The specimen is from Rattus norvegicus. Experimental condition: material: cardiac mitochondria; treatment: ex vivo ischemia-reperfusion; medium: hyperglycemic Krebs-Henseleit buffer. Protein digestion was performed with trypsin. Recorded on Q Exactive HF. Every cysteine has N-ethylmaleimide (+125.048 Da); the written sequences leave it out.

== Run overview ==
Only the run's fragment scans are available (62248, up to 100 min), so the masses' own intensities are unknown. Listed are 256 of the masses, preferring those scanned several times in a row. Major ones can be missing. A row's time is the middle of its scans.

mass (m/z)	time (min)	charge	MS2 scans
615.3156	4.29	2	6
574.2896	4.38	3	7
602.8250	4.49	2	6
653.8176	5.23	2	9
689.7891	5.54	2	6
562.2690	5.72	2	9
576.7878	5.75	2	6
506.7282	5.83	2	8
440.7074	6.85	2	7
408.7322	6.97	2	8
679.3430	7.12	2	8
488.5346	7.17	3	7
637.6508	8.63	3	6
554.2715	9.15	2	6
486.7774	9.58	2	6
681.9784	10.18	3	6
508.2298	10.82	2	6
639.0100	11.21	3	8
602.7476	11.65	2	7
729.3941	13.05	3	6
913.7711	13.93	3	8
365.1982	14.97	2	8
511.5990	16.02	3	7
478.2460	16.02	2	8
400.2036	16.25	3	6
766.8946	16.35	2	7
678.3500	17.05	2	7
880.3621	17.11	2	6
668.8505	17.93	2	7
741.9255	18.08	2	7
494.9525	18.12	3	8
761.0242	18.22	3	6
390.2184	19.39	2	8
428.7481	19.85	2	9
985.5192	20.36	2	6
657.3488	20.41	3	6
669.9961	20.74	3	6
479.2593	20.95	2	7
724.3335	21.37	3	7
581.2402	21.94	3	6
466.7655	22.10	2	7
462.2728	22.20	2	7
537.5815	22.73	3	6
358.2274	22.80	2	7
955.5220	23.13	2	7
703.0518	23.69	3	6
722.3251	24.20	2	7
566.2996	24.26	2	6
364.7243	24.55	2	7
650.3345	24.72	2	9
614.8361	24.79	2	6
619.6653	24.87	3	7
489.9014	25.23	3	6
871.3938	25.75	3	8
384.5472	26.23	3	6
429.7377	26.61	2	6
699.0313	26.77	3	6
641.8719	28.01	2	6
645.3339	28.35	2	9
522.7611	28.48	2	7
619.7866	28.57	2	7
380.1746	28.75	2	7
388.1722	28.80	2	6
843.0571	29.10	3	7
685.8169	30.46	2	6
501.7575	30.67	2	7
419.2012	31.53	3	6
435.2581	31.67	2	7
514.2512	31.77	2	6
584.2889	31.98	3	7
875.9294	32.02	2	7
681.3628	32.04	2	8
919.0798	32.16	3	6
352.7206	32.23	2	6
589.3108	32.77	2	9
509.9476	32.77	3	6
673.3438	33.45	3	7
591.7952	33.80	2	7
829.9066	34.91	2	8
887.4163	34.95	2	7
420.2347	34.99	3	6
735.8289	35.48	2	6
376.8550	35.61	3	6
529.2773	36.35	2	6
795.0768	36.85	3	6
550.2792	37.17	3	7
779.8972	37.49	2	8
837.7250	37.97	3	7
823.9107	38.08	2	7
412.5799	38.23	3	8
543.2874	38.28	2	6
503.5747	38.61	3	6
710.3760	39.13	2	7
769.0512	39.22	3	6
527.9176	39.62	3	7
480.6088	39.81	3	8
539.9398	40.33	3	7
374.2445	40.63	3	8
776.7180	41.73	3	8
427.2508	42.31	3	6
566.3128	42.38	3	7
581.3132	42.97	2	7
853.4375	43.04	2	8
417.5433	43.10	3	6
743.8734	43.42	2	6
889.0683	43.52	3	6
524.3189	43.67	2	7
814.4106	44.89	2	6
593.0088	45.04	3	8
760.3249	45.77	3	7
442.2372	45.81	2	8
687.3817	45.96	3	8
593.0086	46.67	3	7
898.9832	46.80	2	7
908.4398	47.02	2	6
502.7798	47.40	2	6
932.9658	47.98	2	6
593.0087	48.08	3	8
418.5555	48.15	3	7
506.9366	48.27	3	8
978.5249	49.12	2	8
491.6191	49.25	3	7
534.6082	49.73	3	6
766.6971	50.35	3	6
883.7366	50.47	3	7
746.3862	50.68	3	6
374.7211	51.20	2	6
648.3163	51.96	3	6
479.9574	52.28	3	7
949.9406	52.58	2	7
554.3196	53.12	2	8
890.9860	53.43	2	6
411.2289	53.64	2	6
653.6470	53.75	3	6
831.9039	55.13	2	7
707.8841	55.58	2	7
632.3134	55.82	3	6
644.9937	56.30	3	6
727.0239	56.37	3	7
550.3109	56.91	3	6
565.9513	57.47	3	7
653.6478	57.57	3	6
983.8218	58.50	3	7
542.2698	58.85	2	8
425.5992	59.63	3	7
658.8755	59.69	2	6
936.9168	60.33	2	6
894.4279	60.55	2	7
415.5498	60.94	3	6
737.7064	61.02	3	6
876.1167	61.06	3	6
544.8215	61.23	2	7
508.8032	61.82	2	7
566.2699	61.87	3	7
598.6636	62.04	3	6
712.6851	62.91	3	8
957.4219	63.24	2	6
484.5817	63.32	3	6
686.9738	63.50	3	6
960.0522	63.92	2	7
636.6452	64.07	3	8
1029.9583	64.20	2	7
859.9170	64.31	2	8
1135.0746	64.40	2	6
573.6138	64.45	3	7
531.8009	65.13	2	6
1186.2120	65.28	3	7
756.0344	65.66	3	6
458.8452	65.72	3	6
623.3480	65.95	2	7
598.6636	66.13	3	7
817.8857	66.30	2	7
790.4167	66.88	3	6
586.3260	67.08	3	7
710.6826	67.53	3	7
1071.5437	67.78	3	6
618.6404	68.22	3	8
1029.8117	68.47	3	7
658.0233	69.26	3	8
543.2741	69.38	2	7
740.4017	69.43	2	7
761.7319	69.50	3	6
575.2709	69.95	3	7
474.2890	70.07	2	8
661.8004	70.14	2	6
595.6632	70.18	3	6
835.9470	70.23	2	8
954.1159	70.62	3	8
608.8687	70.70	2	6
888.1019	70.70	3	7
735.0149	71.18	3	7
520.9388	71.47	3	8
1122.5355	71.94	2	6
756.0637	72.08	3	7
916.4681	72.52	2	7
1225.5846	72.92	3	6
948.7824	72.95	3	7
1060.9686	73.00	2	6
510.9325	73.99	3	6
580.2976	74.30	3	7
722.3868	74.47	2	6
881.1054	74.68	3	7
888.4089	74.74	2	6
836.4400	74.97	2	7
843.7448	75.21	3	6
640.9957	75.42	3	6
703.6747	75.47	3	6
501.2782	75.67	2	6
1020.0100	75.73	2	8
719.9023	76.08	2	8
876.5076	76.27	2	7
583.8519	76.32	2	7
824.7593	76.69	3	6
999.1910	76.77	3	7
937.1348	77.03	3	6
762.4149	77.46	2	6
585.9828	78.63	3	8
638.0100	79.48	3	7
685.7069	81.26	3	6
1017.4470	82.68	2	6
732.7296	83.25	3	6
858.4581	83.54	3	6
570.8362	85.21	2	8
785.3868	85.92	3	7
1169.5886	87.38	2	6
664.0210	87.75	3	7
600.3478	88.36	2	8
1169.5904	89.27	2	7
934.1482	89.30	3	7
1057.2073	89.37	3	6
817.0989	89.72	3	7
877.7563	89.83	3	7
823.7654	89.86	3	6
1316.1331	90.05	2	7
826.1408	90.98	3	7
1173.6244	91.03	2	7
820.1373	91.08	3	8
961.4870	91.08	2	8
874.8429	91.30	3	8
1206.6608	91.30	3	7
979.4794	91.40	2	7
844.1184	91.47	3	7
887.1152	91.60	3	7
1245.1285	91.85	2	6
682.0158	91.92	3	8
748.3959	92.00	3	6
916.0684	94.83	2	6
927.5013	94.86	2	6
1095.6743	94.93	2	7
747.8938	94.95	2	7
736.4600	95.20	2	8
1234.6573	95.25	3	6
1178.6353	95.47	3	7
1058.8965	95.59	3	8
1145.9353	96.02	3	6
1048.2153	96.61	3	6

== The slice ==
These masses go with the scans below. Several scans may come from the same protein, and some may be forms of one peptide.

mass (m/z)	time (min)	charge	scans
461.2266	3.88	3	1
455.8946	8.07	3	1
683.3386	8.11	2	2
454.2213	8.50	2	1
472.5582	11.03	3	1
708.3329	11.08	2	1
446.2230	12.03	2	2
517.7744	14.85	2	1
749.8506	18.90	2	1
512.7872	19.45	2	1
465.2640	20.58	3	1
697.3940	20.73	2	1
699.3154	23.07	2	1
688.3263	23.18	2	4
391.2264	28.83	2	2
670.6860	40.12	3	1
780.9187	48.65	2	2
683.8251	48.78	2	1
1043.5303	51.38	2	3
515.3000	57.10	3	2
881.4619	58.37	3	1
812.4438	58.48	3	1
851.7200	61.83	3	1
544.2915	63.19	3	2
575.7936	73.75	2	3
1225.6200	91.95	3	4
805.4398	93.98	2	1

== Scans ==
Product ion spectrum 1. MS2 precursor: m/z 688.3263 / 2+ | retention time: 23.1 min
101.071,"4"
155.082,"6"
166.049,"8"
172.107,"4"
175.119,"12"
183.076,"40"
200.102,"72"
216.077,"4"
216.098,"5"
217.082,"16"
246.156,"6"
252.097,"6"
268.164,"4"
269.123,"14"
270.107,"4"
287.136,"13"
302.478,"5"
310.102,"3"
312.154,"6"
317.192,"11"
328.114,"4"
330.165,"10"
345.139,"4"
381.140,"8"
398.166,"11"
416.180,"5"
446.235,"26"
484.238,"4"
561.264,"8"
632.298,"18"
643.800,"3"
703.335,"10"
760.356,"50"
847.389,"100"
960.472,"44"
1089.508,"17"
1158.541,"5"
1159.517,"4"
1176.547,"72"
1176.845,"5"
Rank 1: AQSELSGAADEAAR
Chance of being right: 99%
Alternative assignments: none close
From: ATP synthase F(1) complex subunit delta, mitochondrial (Atp5f1d, P35434)
What each peak is:
101.071: immonium Q
172.107: a(2)
175.119: y(1)
183.076: b(2)-NH3
200.102: b(2)
216.098: int QS
217.082: int SE
246.156: y(2)
269.123: b(3)-H2O
270.107: b(3)-NH3
287.136: b(3)
312.154: int SEL-H2O
317.192: y(3)
330.165: int SEL
345.139: int QSE
398.166: b(4)-H2O
416.180: b(4)
446.235: y(4)
561.264: y(5)
632.298: y(6)
643.800: y(13)-H2O++
703.335: y(7)
760.356: y(8)
847.389: y(9)
960.472: y(10)
1089.508: y(11)
1158.541: y(12)-H2O
1159.517: y(12)-NH3
1176.547: y(12)

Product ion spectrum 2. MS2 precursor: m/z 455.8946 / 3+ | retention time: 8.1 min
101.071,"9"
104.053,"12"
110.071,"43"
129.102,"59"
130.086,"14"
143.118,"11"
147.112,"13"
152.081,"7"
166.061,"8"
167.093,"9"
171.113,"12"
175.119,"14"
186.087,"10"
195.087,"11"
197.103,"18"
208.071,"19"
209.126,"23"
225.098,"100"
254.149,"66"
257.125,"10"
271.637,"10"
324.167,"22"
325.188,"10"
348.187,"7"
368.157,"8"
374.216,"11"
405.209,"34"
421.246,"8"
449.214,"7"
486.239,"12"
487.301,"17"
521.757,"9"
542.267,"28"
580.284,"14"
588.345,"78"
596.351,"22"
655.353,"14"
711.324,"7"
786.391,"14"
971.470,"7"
Rank 1: SHVAGQMLHGGGSK
Chance of being right: 99%
Alternative assignments: none close
From: Carnitine O-acetyltransferase (Crat, Q704S8)
What each peak is:
101.071: immonium Q
104.053: immonium M
110.071: immonium H
129.102: y(1)-H2O
130.086: y(1)-NH3
143.118: int VA-CO
147.112: y(1)
167.093: int HG-CO
171.113: int VA
186.087: int GQ
195.087: int HG
197.103: a(2)
225.098: b(2)
257.125: int AGQ
271.637: y(6)++
324.167: b(3)
348.187: y(4)
405.209: y(5)
449.214: y(9)-NH3++
486.239: y(10)++
521.757: y(11)++
542.267: y(6)
580.284: b(6)
655.353: y(7)
711.324: b(7)
786.391: y(8)
971.470: y(10)

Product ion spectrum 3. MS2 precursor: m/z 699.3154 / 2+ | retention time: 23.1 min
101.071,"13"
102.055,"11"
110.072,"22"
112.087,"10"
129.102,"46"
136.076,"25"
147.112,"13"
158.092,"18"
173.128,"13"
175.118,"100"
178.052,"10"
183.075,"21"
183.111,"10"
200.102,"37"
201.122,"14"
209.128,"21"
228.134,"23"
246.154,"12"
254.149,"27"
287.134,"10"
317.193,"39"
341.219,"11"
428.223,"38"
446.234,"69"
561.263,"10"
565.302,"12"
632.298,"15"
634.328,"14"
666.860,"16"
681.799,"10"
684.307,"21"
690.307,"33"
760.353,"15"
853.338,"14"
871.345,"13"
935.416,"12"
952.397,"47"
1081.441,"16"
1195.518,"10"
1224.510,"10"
Against scan 1, the neutral mass is about 21.98 Da heavier. Recurring here: that scan's b(3), y(1), y(2), y(3), y(4), y(5), y(6) and y(8).
Rank 1: AQSELSGAADEAAR, carrying a sodium ion in place of a proton (+21.982 Da) at an undetermined site
Chance of being right: 90%
Alternative assignments: none close
From: ATP synthase F(1) complex subunit delta, mitochondrial (Atp5f1d, P35434)
What each peak is:
101.071: immonium Q
102.055: immonium E
112.087: immonium R-NH3
158.092: y(1)-NH3
173.128: int LS-CO
175.118: y(1)
183.075: b(2)-NH3
183.111: int LS-H2O
200.102: b(2)
201.122: int LS
246.154: y(2)
287.134: b(3)
317.193: y(3)
428.223: y(4)-H2O
446.234: y(4)
561.263: y(5)
632.298: y(6)
690.307: precursor-H2O++
760.353: y(8)
952.397: b(10)
1081.441: b(11)

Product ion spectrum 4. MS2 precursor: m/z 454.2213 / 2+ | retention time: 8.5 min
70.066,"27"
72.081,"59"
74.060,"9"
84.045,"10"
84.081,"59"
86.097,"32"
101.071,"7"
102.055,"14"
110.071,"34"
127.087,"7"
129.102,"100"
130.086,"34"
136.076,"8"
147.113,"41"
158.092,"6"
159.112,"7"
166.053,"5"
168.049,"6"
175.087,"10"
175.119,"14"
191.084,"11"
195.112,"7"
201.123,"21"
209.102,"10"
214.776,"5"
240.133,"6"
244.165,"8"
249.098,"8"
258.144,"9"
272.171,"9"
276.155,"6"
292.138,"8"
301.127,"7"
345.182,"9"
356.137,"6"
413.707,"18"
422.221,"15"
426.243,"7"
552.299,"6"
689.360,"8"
Rank 1: M[+15.9949]AHYLEK
Chance of being right: 99%
Alternative assignments: none close
From: Carnitine O-acetyltransferase (Crat, Q704S8)
What each peak is:
84.045: immonium E-H2O
84.081: immonium K-NH3
86.097: immonium L/I
102.055: immonium E
110.071: immonium H
129.102: y(1)-H2O
130.086: y(1)-NH3
136.076: immonium Y
147.113: y(1)
191.084: a(2)
258.144: y(2)-H2O
276.155: y(2)
292.138: b(3)-CH4SO
345.182: y(5)++
356.137: b(3)
422.221: precursor-CH4SO++
552.299: y(4)
689.360: y(5)

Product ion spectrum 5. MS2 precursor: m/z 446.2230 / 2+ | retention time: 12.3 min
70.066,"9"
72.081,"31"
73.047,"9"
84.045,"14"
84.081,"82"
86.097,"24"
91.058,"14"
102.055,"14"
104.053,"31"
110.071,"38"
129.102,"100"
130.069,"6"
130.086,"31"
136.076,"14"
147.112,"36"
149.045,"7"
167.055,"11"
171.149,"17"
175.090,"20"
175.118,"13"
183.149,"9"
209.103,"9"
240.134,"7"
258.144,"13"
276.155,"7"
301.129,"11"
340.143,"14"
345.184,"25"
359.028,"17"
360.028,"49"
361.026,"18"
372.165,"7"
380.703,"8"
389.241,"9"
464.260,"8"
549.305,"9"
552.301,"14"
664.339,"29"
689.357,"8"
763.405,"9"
Against scan 4, this peptide measures about 16.00 Da lighter. Shared peaks include scan 4's y(1), y(2), y(4), y(5) and y(5)++. Moved by the same mass: scan 4's b(3) to 340.143.
Rank 1: MAHYLEK
Chance of being right: 99%
Alternative assignments: none close
From: Carnitine O-acetyltransferase (Crat, Q704S8)
What each peak is:
84.045: immonium E-H2O
84.081: immonium K-NH3
86.097: immonium L/I
102.055: immonium E
104.053: immonium M
110.071: immonium H
129.102: y(1)-H2O
130.086: y(1)-NH3
136.076: immonium Y
147.112: y(1)
175.090: a(2)
258.144: y(2)-H2O
276.155: y(2)
340.143: b(3)
345.184: y(5)++
372.165: int AHY
380.703: y(6)++
389.241: y(3)
552.301: y(4)
689.357: y(5)

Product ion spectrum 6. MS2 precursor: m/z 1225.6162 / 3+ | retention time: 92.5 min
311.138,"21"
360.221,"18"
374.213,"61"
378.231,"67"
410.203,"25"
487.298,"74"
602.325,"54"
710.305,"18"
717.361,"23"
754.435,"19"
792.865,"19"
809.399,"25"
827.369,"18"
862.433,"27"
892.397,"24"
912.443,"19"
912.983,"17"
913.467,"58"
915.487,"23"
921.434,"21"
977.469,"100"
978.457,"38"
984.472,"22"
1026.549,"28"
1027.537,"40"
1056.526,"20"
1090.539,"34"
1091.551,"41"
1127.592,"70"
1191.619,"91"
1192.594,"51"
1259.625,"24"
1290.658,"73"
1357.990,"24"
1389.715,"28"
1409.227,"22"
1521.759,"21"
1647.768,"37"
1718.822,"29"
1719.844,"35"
Rank 1: YFVSSGSVTVNADSSVQLLAEEVVTLDM[+15.9949]LDLGAAR isolated at M+2
Chance of being right: 80%
Alternative assignments: YFVSSGSVTVN[+0.9840]ADSSVQLLAEEVVTLDM[+15.9949]LDLGAAR isolated at M+1, 5%
A deamidated peptide is hard to tell from a heavier isotope of the unmodified one.
From: ATP synthase F(1) complex subunit delta, mitochondrial (Atp5f1d, P35434)
What each peak is for the leading candidate:
311.138: b(2)
374.213: y(4)
410.203: b(3)
487.298: y(5)
602.325: y(6)
710.305: b(7)-H2O
809.399: b(8)-H2O
862.433: y(8)
913.467: y(9)-CH4SO
977.469: y(9)
1026.549: y(10)-CH4SO
1090.539: y(10)
1091.551: y(10) isotope
1191.619: y(11)
1290.658: y(12)
1389.715: y(13)

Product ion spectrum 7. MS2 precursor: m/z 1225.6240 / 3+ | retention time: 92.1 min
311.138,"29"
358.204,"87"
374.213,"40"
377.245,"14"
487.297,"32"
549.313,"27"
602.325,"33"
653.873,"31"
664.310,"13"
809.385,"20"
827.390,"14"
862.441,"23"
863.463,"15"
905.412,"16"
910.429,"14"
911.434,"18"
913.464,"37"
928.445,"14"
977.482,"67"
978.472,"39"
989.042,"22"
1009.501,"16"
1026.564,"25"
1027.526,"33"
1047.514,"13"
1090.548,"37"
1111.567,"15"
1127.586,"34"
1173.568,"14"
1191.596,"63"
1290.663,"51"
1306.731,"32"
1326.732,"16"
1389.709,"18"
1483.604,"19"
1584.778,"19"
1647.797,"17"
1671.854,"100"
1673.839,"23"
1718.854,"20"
Rank 1: YFVSSGSVTVNADSSVQLLAEEVVTLDM[+15.9949]LDLGAAR isolated at M+2
Chance of being right: 85%
Alternative assignments: none close
From: ATP synthase F(1) complex subunit delta, mitochondrial (Atp5f1d, P35434)
What each peak is:
311.138: b(2)
358.204: y(7)++
374.213: y(4)
487.297: y(5)
602.325: y(6)
809.385: b(8)-H2O
827.390: b(8)
862.441: y(8)
910.429: b(9)-H2O
911.434: b(9)-H2O isotope
913.464: y(9)-CH4SO
928.445: b(9)
1009.501: b(10)-H2O
1090.548: y(10)
1191.596: y(11)
1290.663: y(12)
1647.797: y(15)
1718.854: y(16)

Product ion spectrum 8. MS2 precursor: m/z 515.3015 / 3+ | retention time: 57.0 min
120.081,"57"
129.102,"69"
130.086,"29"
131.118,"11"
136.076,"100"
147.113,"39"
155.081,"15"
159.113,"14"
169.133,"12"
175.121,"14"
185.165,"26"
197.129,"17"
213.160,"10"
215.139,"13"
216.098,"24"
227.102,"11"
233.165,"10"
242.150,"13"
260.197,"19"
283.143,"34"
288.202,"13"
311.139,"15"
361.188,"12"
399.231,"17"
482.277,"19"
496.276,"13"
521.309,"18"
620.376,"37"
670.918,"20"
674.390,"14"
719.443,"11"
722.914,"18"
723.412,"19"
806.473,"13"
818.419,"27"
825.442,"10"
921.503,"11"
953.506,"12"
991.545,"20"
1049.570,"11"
Rank 1: VPGLKQDSVVNFLK
Chance of being right: 99%
Alternative assignments: none close
From: Carnitine O-acetyltransferase (Crat, Q704S8)
What each peak is:
120.081: immonium F
129.102: y(1)-H2O
130.086: y(1)-NH3
147.113: y(1)
169.133: a(2)
197.129: b(2)
260.197: y(2)
361.188: int VNF
482.277: y(13)+++
521.309: y(4)
620.376: y(5)
674.390: y(12)++
719.443: y(6)
722.914: y(13)++
723.412: y(13)++ isotope
806.473: y(7)
825.442: b(8)
921.503: y(8)
1049.570: y(9)

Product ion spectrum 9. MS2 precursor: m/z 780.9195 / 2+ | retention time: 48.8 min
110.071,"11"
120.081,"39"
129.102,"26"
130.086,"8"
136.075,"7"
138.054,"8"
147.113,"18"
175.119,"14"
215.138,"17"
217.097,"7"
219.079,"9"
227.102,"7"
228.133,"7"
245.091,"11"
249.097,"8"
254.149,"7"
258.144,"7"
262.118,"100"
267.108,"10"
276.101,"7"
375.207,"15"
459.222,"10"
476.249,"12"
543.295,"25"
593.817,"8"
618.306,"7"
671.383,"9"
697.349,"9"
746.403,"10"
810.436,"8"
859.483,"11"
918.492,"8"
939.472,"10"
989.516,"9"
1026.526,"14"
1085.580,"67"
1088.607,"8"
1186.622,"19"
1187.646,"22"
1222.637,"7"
Rank 1: FNITPEIKNDIEK
Chance of being right: 99%
Alternative assignments: none close
From: Carnitine O-acetyltransferase (Crat, Q704S8)
What each peak is:
120.081: immonium F
129.102: y(1)-H2O
130.086: y(1)-NH3
147.113: y(1)
215.138: int IT
227.102: int PE
228.133: int NI
245.091: b(2)-NH3
258.144: y(2)-H2O
262.118: b(2)
459.222: b(4)-NH3
476.249: b(4)
543.295: y(9)++
593.817: y(10)++
618.306: y(5)
697.349: int PEIKND
746.403: y(6)
859.483: y(7)
1085.580: y(9)
1186.622: y(10)

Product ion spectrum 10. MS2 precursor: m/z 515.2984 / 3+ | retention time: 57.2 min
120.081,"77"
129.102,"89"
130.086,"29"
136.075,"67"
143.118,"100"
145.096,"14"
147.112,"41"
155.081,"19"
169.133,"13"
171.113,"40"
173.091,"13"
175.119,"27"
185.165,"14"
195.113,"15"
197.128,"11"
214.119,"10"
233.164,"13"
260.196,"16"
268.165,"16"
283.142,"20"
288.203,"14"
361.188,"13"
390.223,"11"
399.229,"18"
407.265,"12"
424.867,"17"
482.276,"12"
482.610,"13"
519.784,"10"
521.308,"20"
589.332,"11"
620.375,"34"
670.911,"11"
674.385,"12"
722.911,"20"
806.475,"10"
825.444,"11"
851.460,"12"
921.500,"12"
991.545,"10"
The same precursor as scan 8 and at about the same time. The peaks in common include scan 8's y(2), y(4), y(5), y(7), y(8), y(12)++, y(13)++ and y(13)+++.
Rank 1: VPGLKQDSVVNFLK
Chance of being right: 99%
Alternative assignments: none close
From: Carnitine O-acetyltransferase (Crat, Q704S8)
What each peak is:
120.081: immonium F
129.102: y(1)-H2O
130.086: y(1)-NH3
147.112: y(1)
169.133: a(2)
197.128: b(2)
260.196: y(2)
268.165: int PGL
361.188: int VNF
407.265: y(3)
482.276: y(13)+++
482.610: y(13)+++ isotope
521.308: y(4)
589.332: y(10)++
620.375: y(5)
674.385: y(12)++
722.911: y(13)++
806.475: y(7)
825.444: b(8)
921.500: y(8)

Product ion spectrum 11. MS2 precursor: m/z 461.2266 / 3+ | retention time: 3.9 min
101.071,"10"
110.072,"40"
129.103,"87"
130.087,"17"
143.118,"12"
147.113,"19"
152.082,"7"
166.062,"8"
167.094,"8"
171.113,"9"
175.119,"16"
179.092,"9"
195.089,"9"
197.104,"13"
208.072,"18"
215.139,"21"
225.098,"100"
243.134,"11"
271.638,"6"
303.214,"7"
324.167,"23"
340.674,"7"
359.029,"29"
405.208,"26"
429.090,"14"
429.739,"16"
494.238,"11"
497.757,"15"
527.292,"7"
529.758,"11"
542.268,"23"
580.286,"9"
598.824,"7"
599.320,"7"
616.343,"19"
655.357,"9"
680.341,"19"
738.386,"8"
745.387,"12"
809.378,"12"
Relative to scan 2, the neutral mass is about 16.00 Da heavier. Shared peaks include that scan's b(2), b(3), b(6), y(1), y(5), y(6), y(6)++ and y(7). Moved by the same mass, divided by the ion's charge: scan 2's y(10)++ to 494.238, y(11)++ to 529.758.
Rank 1: SHVAGQM[+15.9949]LHGGGSK
Chance of being right: 99%
Alternative assignments: none close
From: Carnitine O-acetyltransferase (Crat, Q704S8)
What each peak is:
101.071: immonium Q
110.072: immonium H
129.103: y(1)-H2O
130.087: y(1)-NH3
143.118: int VA-CO
147.113: y(1)
167.094: int HG-CO
171.113: int VA
195.089: int HG
197.104: a(2)
225.098: b(2)
271.638: y(6)++
324.167: b(3)
405.208: y(5)
494.238: y(10)++
497.757: y(11)-CH4SO++
529.758: y(11)++
542.268: y(6)
580.286: b(6)
655.357: y(7)
738.386: y(8)-CH4SO

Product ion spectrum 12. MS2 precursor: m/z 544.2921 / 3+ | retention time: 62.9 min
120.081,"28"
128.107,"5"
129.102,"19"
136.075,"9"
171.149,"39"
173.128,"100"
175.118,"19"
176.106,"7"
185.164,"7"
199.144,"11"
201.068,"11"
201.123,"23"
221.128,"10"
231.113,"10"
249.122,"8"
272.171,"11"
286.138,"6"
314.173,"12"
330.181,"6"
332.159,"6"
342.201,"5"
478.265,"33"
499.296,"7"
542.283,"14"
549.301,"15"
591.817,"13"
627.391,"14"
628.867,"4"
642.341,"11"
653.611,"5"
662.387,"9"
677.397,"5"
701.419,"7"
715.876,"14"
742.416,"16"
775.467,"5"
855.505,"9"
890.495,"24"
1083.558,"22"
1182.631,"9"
Rank 1: SIFTVCLDKQVPR
Chance of being right: 99%
Alternative assignments: none close
From: Carnitine O-acetyltransferase (Crat, Q704S8)
What each peak is:
120.081: immonium F
173.128: a(2)
175.118: y(1)
201.123: b(2)
221.128: int FT-CO
231.113: int FT-H2O
249.122: int FT
272.171: y(2)
330.181: b(3)-H2O
499.296: y(4)
542.283: y(8)++
591.817: y(9)++
627.391: y(5)
642.341: y(10)++
715.876: y(11)++
742.416: y(6)
855.505: y(7)
1083.558: y(8)
1182.631: y(9)
Another precursor seems to contribute: VVDLLAPYAK [z=2] - b(2) 199.144, b(3) 314.173, y(4) 478.265, y(5) 549.301, y(6) 662.387, y(7) 775.467, y(8) 890.495

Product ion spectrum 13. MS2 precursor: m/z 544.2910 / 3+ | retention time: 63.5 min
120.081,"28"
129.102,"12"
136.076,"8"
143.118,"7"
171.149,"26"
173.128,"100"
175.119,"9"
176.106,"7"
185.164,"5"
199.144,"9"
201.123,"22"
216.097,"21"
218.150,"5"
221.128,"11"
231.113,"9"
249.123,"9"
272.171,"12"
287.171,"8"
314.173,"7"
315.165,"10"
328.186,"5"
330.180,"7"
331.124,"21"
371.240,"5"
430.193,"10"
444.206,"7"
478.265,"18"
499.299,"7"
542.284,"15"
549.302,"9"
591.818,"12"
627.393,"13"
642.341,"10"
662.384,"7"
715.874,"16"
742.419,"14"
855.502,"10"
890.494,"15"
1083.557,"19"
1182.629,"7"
Same precursor as scan 12. Recurring here: scan 12's y(6), y(7), y(8), y(8)++, y(9), y(9)++, y(10)++ and y(11)++.
Rank 1: SIFTVCLDKQVPR
Chance of being right: 99%
Alternative assignments: none close
From: Carnitine O-acetyltransferase (Crat, Q704S8)
What each peak is:
120.081: immonium F
173.128: a(2)
175.119: y(1)
201.123: b(2)
221.128: int FT-CO
231.113: int FT-H2O
249.123: int FT
272.171: y(2)
330.180: b(3)-H2O
371.240: y(3)
499.299: y(4)
542.284: y(8)++
591.818: y(9)++
627.393: y(5)
642.341: y(10)++
715.874: y(11)++
742.419: y(6)
855.502: y(7)
1083.557: y(8)
1182.629: y(9)
Another precursor seems to contribute: VVDLLAPYAK [z=2] - b(2) 199.144, y(2) 218.150, b(3) 314.173, y(4) 478.265, y(5) 549.302, y(6) 662.384, y(8) 890.494

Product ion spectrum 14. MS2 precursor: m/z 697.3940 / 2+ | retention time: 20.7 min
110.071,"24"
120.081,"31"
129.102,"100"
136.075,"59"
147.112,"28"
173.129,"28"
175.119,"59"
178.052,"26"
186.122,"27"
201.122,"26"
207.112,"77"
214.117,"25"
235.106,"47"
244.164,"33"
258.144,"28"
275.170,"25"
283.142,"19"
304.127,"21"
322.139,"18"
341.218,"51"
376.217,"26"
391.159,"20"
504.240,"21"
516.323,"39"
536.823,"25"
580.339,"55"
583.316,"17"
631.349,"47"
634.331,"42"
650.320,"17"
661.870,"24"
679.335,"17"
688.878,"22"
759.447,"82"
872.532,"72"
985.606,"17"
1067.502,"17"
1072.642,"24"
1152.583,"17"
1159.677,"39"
Rank 1: AYSSLIKDKVNR
Chance of being right: 99%
Alternative assignments: none close
From: Carnitine O-acetyltransferase (Crat, Q704S8)
What each peak is:
136.075: immonium Y
173.129: int SL-CO
175.119: y(1)
186.122: int VN-CO
201.122: int SL
207.112: a(2)
214.117: int VN
235.106: b(2)
304.127: b(3)-H2O
322.139: b(3)
391.159: b(4)-H2O
504.240: b(5)-H2O
516.323: y(4)
536.823: y(9)++
580.339: y(10)++
631.349: y(5)
661.870: y(11)++
688.878: precursor-NH3++
759.447: y(6)
872.532: y(7)
985.606: y(8)
1072.642: y(9)
1159.677: y(10)

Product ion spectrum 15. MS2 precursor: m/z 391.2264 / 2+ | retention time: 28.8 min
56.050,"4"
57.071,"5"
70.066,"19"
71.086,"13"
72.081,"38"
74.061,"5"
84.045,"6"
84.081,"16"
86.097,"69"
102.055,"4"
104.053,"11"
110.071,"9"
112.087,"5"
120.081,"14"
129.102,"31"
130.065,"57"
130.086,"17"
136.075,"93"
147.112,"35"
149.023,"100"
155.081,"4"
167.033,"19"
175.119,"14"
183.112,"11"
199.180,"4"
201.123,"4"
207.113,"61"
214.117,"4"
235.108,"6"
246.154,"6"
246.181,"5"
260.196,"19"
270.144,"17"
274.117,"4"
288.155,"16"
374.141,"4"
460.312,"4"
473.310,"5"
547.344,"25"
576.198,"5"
Compared with scan 14, this peptide measures about 612.34 Da lighter. The peaks in common include that scan's b(2). Moved by the same mass: that scan's y(6) to 147.112 (y(1) here), y(7) to 260.196 (y(2) here), y(9) to 460.312 (y(4) here), y(10) to 547.344 (y(5) here).
Rank 1: AYSSLIK
Chance of being right: 90%
Alternative assignments: none close
From: Carnitine O-acetyltransferase (Crat, Q704S8)
What each peak is:
84.081: immonium K-NH3
86.097: immonium L/I
129.102: y(1)-H2O
130.086: y(1)-NH3
136.075: immonium Y
147.112: y(1)
183.112: int SL-H2O
201.123: int SL
207.113: a(2)
235.108: b(2)
260.196: y(2)
270.144: int SSL-H2O
288.155: int SSL
460.312: y(4)
547.344: y(5)

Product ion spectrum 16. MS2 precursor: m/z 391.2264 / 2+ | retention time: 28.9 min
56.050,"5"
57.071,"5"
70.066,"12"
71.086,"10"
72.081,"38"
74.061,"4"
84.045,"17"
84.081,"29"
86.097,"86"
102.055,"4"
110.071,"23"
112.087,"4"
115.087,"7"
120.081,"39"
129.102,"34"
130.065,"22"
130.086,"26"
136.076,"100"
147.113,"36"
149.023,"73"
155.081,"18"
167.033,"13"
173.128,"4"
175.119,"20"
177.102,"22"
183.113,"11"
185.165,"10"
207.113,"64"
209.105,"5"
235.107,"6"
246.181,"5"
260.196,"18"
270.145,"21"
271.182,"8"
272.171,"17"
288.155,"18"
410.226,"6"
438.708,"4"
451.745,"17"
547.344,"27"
Same precursor as scan 15 and at about the same time. Recurring here: that scan's b(2), y(1), y(2) and y(5).
Rank 1: AYSSLIK
Chance of being right: 75%
Alternative assignments: none close
From: Carnitine O-acetyltransferase (Crat, Q704S8), if the peptide is right
What each peak is:
84.081: immonium K-NH3
86.097: immonium L/I
129.102: y(1)-H2O
130.086: y(1)-NH3
136.076: immonium Y
147.113: y(1)
207.113: a(2)
235.107: b(2)
260.196: y(2)
270.145: int SSL-H2O
288.155: int SSL
547.344: y(5)

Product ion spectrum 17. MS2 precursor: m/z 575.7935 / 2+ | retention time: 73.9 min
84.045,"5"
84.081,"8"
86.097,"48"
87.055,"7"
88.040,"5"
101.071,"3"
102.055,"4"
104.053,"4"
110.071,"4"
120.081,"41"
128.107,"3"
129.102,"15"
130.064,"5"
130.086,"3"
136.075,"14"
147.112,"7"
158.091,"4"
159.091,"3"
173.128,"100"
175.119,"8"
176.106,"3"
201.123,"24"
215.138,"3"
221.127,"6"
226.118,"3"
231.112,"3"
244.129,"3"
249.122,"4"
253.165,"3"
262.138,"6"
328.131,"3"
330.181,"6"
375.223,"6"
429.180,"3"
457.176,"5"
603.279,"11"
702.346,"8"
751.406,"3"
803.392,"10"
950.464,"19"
Compared with scan 13, the neutral mass is about 480.28 Da lighter. Shared peaks include that scan's b(2). Moved by the same mass: that scan's y(5) to 147.112 (y(1) here), y(6) to 262.138 (y(2) here), y(7) to 375.223 (y(3) here), y(8) to 603.279 (y(4) here), y(9) to 702.346 (y(5) here).
Rank 1: SIFTVCLDK
Chance of being right: 99%
Alternative assignments: none close
From: Carnitine O-acetyltransferase (Crat, Q704S8)
What each peak is:
84.081: immonium K-NH3
86.097: immonium L/I
88.040: immonium D
120.081: immonium F
129.102: y(1)-H2O
130.086: y(1)-NH3
147.112: y(1)
173.128: a(2)
201.123: b(2)
221.127: int FT-CO
231.112: int FT-H2O
244.129: y(2)-H2O
249.122: int FT
262.138: y(2)
328.131: int VC
330.181: b(3)-H2O
375.223: y(3)
429.180: int TVC
457.176: int CLD
603.279: y(4)
702.346: y(5)
803.392: y(6)
950.464: y(7)

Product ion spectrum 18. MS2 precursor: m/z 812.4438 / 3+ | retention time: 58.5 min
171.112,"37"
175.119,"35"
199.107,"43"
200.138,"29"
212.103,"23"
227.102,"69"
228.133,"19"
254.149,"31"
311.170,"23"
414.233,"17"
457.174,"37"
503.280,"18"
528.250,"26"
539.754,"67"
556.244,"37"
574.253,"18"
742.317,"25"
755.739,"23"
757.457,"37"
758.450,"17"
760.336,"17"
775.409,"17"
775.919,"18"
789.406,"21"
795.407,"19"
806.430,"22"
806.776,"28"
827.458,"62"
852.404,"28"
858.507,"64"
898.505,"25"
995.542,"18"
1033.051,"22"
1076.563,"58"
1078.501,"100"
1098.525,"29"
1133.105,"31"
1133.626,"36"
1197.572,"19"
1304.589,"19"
Rank 1: AVLSAEKLRDEEVHTGLGELLR
Chance of being right: 90%
Alternative assignments: none close
From: a variant or close relative of Serpin H1 (Serpinh1, P29457)
What each peak is:
171.112: b(2)
175.119: y(1)
228.133: int GLG
755.739: y(20)+++
757.457: y(7)
789.406: b(14)++
806.430: precursor-H2O+++
806.776: precursor-NH3+++
858.507: y(8)
1033.051: y(18)++
1076.563: y(19)++
1133.105: y(20)++

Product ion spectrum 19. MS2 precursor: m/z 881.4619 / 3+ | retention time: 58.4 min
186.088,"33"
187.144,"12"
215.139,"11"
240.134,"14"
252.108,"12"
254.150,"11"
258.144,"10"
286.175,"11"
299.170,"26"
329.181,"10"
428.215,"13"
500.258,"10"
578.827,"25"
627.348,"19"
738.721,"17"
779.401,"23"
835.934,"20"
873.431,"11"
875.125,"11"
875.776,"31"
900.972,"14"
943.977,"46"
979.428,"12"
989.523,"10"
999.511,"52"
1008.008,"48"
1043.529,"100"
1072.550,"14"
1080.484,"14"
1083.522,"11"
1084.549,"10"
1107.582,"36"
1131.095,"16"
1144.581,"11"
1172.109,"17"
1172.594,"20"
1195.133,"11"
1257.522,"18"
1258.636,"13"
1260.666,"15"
Rank 1: ANLEKAQSELSGAADEAARAEIQIR isolated at M+1
Chance of being right: 90%
Alternative assignments: none close
From: ATP synthase F(1) complex subunit delta, mitochondrial (Atp5f1d, P35434)
What each peak is:
186.088: b(2)
240.134: int EK-H2O
258.144: int EK
299.170: b(3)
329.181: int EKA
428.215: b(4)
578.827: y(10)++
627.348: b(6)
779.401: y(15)++
835.934: y(16)++
875.125: precursor-H2O+++
943.977: y(18)++
999.511: y(19)-NH3++
1008.008: y(19)++
1043.529: y(20)++
1084.549: b(10)
1107.582: y(21)++
1172.109: y(22)++

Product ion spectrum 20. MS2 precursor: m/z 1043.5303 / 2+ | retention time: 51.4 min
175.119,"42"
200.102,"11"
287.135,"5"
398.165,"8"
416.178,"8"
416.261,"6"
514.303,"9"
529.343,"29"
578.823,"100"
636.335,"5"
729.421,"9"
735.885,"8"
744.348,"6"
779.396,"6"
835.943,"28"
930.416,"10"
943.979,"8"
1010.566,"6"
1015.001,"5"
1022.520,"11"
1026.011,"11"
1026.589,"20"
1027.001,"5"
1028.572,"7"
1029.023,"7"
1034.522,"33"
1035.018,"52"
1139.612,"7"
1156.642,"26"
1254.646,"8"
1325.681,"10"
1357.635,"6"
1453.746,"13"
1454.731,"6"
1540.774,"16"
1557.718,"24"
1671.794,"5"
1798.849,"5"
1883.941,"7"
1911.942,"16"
Relative to scan 1, this peptide measures about 710.41 Da heavier. Shared peaks include scan 1's b(2), b(3), b(4) and y(1). Shifted by that mass: that scan's y(4) to 1156.642 (y(10) here).
Rank 1: AQSELSGAADEAARAEIQIR
Chance of being right: 99%
Alternative assignments: none close
From: ATP synthase F(1) complex subunit delta, mitochondrial (Atp5f1d, P35434)
What each peak is:
175.119: y(1)
200.102: b(2)
287.135: b(3)
398.165: b(4)-H2O
416.178: b(4)
416.261: y(3)
529.343: y(4)
578.823: y(10)++
636.335: y(11)++
729.421: y(6)
735.885: y(14)++
744.348: b(8)
779.396: y(15)++
835.943: y(16)++
930.416: b(10)
943.979: y(18)++
1010.566: y(9)-NH3
1034.522: precursor-H2O++
1035.018: precursor-NH3++
1139.612: y(10)-NH3
1156.642: y(10)
1254.646: y(11)-NH3
1325.681: y(12)-NH3
1357.635: b(14)
1453.746: y(14)-NH3
1540.774: y(15)-NH3
1557.718: b(16)
1798.849: b(18)
1883.941: a(19)
1911.942: b(19)

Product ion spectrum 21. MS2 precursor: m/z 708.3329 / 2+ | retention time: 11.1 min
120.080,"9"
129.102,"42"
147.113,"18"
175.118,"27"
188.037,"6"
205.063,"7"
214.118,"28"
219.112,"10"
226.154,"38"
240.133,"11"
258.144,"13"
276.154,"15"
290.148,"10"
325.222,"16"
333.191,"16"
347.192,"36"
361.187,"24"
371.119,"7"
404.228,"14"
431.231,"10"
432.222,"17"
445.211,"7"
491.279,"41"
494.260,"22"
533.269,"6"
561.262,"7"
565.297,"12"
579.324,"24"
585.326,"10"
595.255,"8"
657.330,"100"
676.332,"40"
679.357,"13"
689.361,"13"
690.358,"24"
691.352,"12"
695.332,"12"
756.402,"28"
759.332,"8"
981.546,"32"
Rank 1: GM[+15.9949]DDPKVPEQQR
Chance of being right: 99%
Alternative assignments: none close
From: Carnitine O-acetyltransferase (Crat, Q704S8)
What each peak is:
175.118: y(1)
205.063: b(2)
325.222: int PKV
371.119: b(4)-CH4SO
431.231: y(3)
491.279: y(8)++
657.330: y(5)
676.332: precursor-CH4SO++
695.332: b(7)-CH4SO
756.402: y(6)
759.332: b(7)
981.546: y(8)

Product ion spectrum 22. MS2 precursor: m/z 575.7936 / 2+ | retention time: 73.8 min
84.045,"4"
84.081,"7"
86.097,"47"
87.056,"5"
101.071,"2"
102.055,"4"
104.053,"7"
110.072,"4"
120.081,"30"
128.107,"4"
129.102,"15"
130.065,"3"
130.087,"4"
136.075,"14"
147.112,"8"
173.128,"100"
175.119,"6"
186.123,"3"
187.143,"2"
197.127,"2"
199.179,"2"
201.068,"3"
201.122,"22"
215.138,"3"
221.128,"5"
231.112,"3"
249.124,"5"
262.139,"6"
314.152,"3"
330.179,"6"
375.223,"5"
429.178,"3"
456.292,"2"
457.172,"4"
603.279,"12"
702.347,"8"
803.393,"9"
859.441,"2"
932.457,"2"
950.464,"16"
Same precursor as scan 17 and at about the same time. Shared peaks include that scan's b(2), y(1), y(2), y(3), y(4), y(5), y(6) and y(7).
Rank 1: SIFTVCLDK
Chance of being right: 99%
Alternative assignments: none close
From: Carnitine O-acetyltransferase (Crat, Q704S8)
What each peak is:
84.081: immonium K-NH3
86.097: immonium L/I
120.081: immonium F
129.102: y(1)-H2O
130.087: y(1)-NH3
147.112: y(1)
173.128: a(2)
201.122: b(2)
221.128: int FT-CO
231.112: int FT-H2O
249.124: int FT
262.139: y(2)
330.179: b(3)-H2O
375.223: y(3)
429.178: int TVC
457.172: int CLD
603.279: y(4)
702.347: y(5)
803.393: y(6)
932.457: y(7)-H2O
950.464: y(7)

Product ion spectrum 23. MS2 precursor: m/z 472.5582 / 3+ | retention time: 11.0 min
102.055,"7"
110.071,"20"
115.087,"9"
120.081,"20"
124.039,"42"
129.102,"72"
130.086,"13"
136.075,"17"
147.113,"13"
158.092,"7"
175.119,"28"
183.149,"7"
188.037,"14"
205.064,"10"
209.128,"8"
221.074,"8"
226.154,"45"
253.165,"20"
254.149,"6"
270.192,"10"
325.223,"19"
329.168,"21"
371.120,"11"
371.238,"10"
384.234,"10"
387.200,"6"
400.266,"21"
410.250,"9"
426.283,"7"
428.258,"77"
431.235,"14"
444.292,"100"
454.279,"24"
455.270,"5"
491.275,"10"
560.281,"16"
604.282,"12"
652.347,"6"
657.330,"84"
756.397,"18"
The same neutral mass as scan 21, at another charge and at about the same time. Recurring here: that scan's b(2), y(1), y(3), y(5), y(6) and y(8)++.
Rank 1: GM[+15.9949]DDPKVPEQQR
Chance of being right: 99%
Alternative assignments: none close
From: Carnitine O-acetyltransferase (Crat, Q704S8)
What each peak is:
102.055: immonium E
158.092: y(1)-NH3
175.119: y(1)
205.064: b(2)
325.223: int PKV
329.168: y(5)++
371.120: b(4)-CH4SO
431.235: y(3)
491.275: y(8)++
560.281: y(4)
657.330: y(5)
756.397: y(6)

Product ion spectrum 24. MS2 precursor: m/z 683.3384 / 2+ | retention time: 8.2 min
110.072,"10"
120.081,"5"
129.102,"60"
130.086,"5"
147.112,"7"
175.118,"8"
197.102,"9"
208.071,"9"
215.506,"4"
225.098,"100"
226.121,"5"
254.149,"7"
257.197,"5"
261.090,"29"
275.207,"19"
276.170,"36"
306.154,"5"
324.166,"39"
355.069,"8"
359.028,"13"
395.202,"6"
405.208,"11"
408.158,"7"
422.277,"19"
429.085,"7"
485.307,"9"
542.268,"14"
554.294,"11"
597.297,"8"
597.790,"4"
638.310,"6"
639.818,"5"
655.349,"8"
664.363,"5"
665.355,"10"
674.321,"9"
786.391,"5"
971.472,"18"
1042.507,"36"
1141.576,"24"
The same neutral mass as scan 2, in a different charge state and at about the same time. The peaks in common include scan 2's b(2), b(3), y(1), y(5), y(6), y(7), y(8) and y(10).
Rank 1: SHVAGQMLHGGGSK
Chance of being right: 99%
Alternative assignments: none close
From: Carnitine O-acetyltransferase (Crat, Q704S8)
What each peak is:
110.072: immonium H
129.102: y(1)-H2O
130.086: y(1)-NH3
147.112: y(1)
197.102: a(2)
225.098: b(2)
306.154: b(3)-H2O
324.166: b(3)
395.202: b(4)
405.208: y(5)
542.268: y(6)
639.818: y(13)++
655.349: y(7)
786.391: y(8)
971.472: y(10)
1042.507: y(11)
1141.576: y(12)

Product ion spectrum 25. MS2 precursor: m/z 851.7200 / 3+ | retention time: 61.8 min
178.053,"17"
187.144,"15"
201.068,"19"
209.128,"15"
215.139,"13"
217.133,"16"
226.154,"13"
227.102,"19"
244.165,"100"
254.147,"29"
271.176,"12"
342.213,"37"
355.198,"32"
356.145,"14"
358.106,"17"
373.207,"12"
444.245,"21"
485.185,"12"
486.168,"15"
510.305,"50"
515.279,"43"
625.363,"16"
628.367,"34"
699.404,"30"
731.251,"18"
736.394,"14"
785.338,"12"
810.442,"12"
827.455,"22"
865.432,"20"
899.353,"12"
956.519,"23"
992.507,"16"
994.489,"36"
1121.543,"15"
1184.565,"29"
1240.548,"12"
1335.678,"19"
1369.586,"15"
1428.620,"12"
Rank 1: KAAAPAPEEEMDECEQALAAEPK
Chance of being right: 99%
Alternative assignments: none close
From: Elongation factor 1-gamma (Eef1g, Q68FR6)
What each peak is:
226.154: y(2)-H2O
227.102: int PE
244.165: y(2)
254.147: b(3)-NH3
271.176: b(3)
342.213: b(4)
355.198: y(3)-H2O
356.145: int PEE
358.106: int EC
373.207: y(3)
444.245: y(4)
485.185: int PEEE
486.168: int CEQ
510.305: b(6)
515.279: y(5)
628.367: y(6)
699.404: y(7)
731.251: int PEEEMD
736.394: b(8)
785.338: y(21)+++
810.442: y(8)-NH3
827.455: y(8)
865.432: b(9)
956.519: y(9)
994.489: b(10)
1184.565: y(10)
1240.548: b(12)
1369.586: b(13)
1428.620: y(12)

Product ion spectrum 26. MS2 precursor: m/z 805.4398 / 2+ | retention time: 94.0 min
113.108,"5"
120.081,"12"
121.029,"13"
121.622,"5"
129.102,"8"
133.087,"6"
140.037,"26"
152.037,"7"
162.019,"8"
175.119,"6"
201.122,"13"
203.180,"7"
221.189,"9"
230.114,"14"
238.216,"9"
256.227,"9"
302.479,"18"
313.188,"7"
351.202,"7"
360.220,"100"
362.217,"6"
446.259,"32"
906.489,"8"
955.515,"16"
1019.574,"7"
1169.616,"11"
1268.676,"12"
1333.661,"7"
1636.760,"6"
Rank 1: unidentified

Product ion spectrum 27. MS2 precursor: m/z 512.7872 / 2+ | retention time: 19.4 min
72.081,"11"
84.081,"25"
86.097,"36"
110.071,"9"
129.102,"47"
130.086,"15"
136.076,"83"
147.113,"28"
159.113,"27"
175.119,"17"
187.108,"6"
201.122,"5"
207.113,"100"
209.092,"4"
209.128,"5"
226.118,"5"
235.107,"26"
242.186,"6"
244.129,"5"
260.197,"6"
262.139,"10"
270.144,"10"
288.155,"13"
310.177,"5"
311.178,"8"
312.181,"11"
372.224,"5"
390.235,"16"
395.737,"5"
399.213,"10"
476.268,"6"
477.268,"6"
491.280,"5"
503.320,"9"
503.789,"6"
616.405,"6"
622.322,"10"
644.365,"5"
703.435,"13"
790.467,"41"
Relative to scan 15, the neutral mass is about 243.12 Da heavier. Recurring here: that scan's b(2) and y(1). Shifted by that mass: scan 15's y(2) to 503.320 (y(4) here), y(4) to 703.435 (y(6) here), y(5) to 790.467 (y(7) here).
Rank 1: AYSSLIKDK
Chance of being right: 99%
Alternative assignments: none close
From: Carnitine O-acetyltransferase (Crat, Q704S8)
What each peak is:
84.081: immonium K-NH3
86.097: immonium L/I
129.102: y(1)-H2O
130.086: y(1)-NH3
136.076: immonium Y
147.113: y(1)
201.122: int SL
207.113: a(2)
235.107: b(2)
242.186: int IK
244.129: y(2)-H2O
262.139: y(2)
270.144: int SSL-H2O
288.155: int SSL
372.224: y(3)-H2O
390.235: y(3)
395.737: y(7)++
477.268: y(8)++
503.320: y(4)
616.405: y(5)
703.435: y(6)
790.467: y(7)

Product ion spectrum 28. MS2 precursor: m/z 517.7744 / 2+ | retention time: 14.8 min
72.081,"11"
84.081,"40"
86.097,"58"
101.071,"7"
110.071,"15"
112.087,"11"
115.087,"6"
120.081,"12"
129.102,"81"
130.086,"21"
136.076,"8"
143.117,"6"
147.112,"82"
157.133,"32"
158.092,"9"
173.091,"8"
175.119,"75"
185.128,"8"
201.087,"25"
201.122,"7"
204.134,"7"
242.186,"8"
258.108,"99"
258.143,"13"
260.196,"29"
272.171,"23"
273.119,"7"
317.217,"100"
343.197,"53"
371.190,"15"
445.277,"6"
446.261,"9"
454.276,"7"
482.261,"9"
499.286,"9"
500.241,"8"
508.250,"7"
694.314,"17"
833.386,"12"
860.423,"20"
Rank 1: AIRGEAFDR
Chance of being right: 99%
Alternative assignments: none close
From: Carnitine O-acetyltransferase (Crat, Q704S8)
What each peak is:
86.097: immonium L/I
112.087: immonium R-NH3
120.081: immonium F
157.133: a(2)
158.092: y(1)-NH3
175.119: y(1)
185.128: b(2)
258.108: int GEA
273.119: y(2)-NH3
508.250: y(4)
694.314: y(6)
833.386: y(7)-NH3
860.423: b(8)

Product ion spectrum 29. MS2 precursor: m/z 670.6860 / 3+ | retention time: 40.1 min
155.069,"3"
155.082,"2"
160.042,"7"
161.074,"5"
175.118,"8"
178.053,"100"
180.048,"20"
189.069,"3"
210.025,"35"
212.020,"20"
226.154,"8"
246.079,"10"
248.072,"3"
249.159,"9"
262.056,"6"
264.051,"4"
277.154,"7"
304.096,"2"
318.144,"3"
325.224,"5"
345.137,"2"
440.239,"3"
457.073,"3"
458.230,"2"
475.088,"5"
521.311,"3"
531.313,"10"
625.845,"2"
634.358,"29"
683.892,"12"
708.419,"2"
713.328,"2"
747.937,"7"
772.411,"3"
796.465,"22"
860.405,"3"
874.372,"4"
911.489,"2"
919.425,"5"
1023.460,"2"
Rank 1: GMDDPKVPEQQRVELLR
Chance of being right: 99%
Alternative assignments: none close
From: Carnitine O-acetyltransferase (Crat, Q704S8)
What each peak is:
161.074: a(2)
175.118: y(1)
189.069: b(2)
304.096: b(3)
325.224: int PKV
521.311: y(8)++
625.845: y(10)-NH3++
634.358: y(10)++
683.892: y(11)++
747.937: y(12)++
796.465: y(13)++
911.489: y(15)++

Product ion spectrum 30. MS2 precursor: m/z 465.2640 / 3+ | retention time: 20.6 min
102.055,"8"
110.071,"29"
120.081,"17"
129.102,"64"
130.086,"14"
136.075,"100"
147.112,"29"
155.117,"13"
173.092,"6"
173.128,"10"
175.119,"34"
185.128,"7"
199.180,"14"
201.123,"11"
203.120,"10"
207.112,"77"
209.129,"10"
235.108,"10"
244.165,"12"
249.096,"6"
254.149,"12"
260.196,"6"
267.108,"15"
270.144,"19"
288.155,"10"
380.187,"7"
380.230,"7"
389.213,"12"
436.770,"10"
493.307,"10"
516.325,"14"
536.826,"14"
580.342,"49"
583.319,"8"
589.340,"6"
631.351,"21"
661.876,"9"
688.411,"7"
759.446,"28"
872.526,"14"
The same neutral mass as scan 14, at another charge and at about the same time. The peaks in common include scan 14's y(1), y(4), y(5), y(6), y(7), y(9)++, y(10)++ and y(11)++.
Rank 1: AYSSLIKDKVNR
Chance of being right: 99%
Alternative assignments: none close
From: Carnitine O-acetyltransferase (Crat, Q704S8)
What each peak is:
136.075: immonium Y
173.128: int SL-CO
175.119: y(1)
201.123: int SL
207.112: a(2)
235.108: b(2)
270.144: int SSL-H2O
288.155: int SSL
380.230: y(6)++
436.770: y(7)++
493.307: y(8)++
516.325: y(4)
536.826: y(9)++
580.342: y(10)++
631.351: y(5)
661.876: y(11)++
759.446: y(6)
872.526: y(7)

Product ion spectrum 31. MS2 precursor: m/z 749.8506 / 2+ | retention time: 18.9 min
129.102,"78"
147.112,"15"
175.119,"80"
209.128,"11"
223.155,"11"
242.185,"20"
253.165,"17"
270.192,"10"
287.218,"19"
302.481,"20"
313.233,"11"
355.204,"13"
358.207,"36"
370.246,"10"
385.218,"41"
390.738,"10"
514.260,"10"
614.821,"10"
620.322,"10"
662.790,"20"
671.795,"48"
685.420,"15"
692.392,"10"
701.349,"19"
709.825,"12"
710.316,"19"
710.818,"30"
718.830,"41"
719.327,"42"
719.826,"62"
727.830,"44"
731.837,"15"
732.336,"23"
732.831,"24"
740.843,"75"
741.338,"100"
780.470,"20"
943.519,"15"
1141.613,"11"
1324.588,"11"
Rank 1: no confident match

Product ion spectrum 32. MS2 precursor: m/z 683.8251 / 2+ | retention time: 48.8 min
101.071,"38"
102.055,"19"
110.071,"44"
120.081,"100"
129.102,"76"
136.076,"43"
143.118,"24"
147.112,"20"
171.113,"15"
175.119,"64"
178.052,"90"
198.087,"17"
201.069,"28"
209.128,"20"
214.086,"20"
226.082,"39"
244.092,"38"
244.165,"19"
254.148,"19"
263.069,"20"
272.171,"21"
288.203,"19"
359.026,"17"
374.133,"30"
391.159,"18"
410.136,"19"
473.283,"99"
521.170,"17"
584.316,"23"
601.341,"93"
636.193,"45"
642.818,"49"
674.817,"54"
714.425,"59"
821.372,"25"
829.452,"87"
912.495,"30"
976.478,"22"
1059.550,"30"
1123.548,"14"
Rank 1: QDFM[+15.9949]DLQGQLR
Chance of being right: 99%
Alternative assignments: none close
From: Carnitine O-acetyltransferase (Crat, Q704S8)
What each peak is:
101.071: a(1)
120.081: immonium F
175.119: y(1)
226.082: b(2)-H2O
244.092: b(2)
263.069: int M[+15.9949]D
288.203: y(2)
374.133: b(3)-NH3
391.159: b(3)
410.136: int DFM[+15.9949]
473.283: y(4)
521.170: b(4)-NH3
584.316: y(5)-NH3
601.341: y(5)
636.193: b(5)-NH3
674.817: precursor-H2O++
714.425: y(6)
829.452: y(7)
976.478: y(8)
1059.550: y(9)-CH4SO
1123.548: y(9)

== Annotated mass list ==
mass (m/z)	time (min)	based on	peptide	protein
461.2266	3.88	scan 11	SHVAGQM[+15.9949]LHGGGSK	Crat
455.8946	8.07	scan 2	SHVAGQMLHGGGSK	Crat
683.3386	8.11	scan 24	SHVAGQMLHGGGSK	Crat
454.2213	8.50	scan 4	M[+15.9949]AHYLEK	Crat
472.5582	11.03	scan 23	GM[+15.9949]DDPKVPEQQR	Crat
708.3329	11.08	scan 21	GM[+15.9949]DDPKVPEQQR	Crat
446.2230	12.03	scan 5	MAHYLEK	Crat
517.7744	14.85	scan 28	AIRGEAFDR	Crat
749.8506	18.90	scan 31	no label	-
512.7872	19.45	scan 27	AYSSLIKDK	Crat
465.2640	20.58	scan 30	AYSSLIKDKVNR	Crat
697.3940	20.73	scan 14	AYSSLIKDKVNR	Crat
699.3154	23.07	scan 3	AQSELSGAADEAAR plus a sodium ion in place of a proton (+21.982 Da), site not determined	Atp5f1d
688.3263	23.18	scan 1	AQSELSGAADEAAR	Atp5f1d
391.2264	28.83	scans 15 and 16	AYSSLIK	Crat
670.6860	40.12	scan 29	GMDDPKVPEQQRVELLR	Crat
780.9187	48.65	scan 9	FNITPEIKNDIEK	Crat
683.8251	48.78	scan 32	QDFM[+15.9949]DLQGQLR	Crat
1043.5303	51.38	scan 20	AQSELSGAADEAARAEIQIR	Atp5f1d
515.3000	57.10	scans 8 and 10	VPGLKQDSVVNFLK	Crat
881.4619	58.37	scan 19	ANLEKAQSELSGAADEAARAEIQIR isolated at M+1	Atp5f1d
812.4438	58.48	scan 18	AVLSAEKLRDEEVHTGLGELLR	a variant or close relative of Serpinh1
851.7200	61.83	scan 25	KAAAPAPEEEMDECEQALAAEPK	Eef1g
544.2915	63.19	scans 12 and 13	SIFTVCLDKQVPR	Crat
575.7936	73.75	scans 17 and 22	SIFTVCLDK	Crat
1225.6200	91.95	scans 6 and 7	YFVSSGSVTVNADSSVQLLAEEVVTLDM[+15.9949]LDLGAAR isolated at M+2	Atp5f1d
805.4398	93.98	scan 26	no label	-

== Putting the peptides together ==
- Scans 1, 3, 6, 7, 19 and 20: 4 peptides of ATP synthase F(1) complex subunit delta, mitochondrial (Atp5f1d, P35434). These scans cover residues 97-156 of its 168 residues.
- Scans 2, 4, 5, 8, 9, 10, 11, 12, 13, 14, 15, 17, 21, 22, 23, 24, 27, 28, 29, 30 and 32: 13 peptides of Carnitine O-acetyltransferase (Crat, Q704S8). These scans cover residues 127-137, 182-195, 262-273, 282-294, 302-315, 383-395, 481-497, 510-518 and 603-609 of its 626 residues. Scan 16 may belong here too.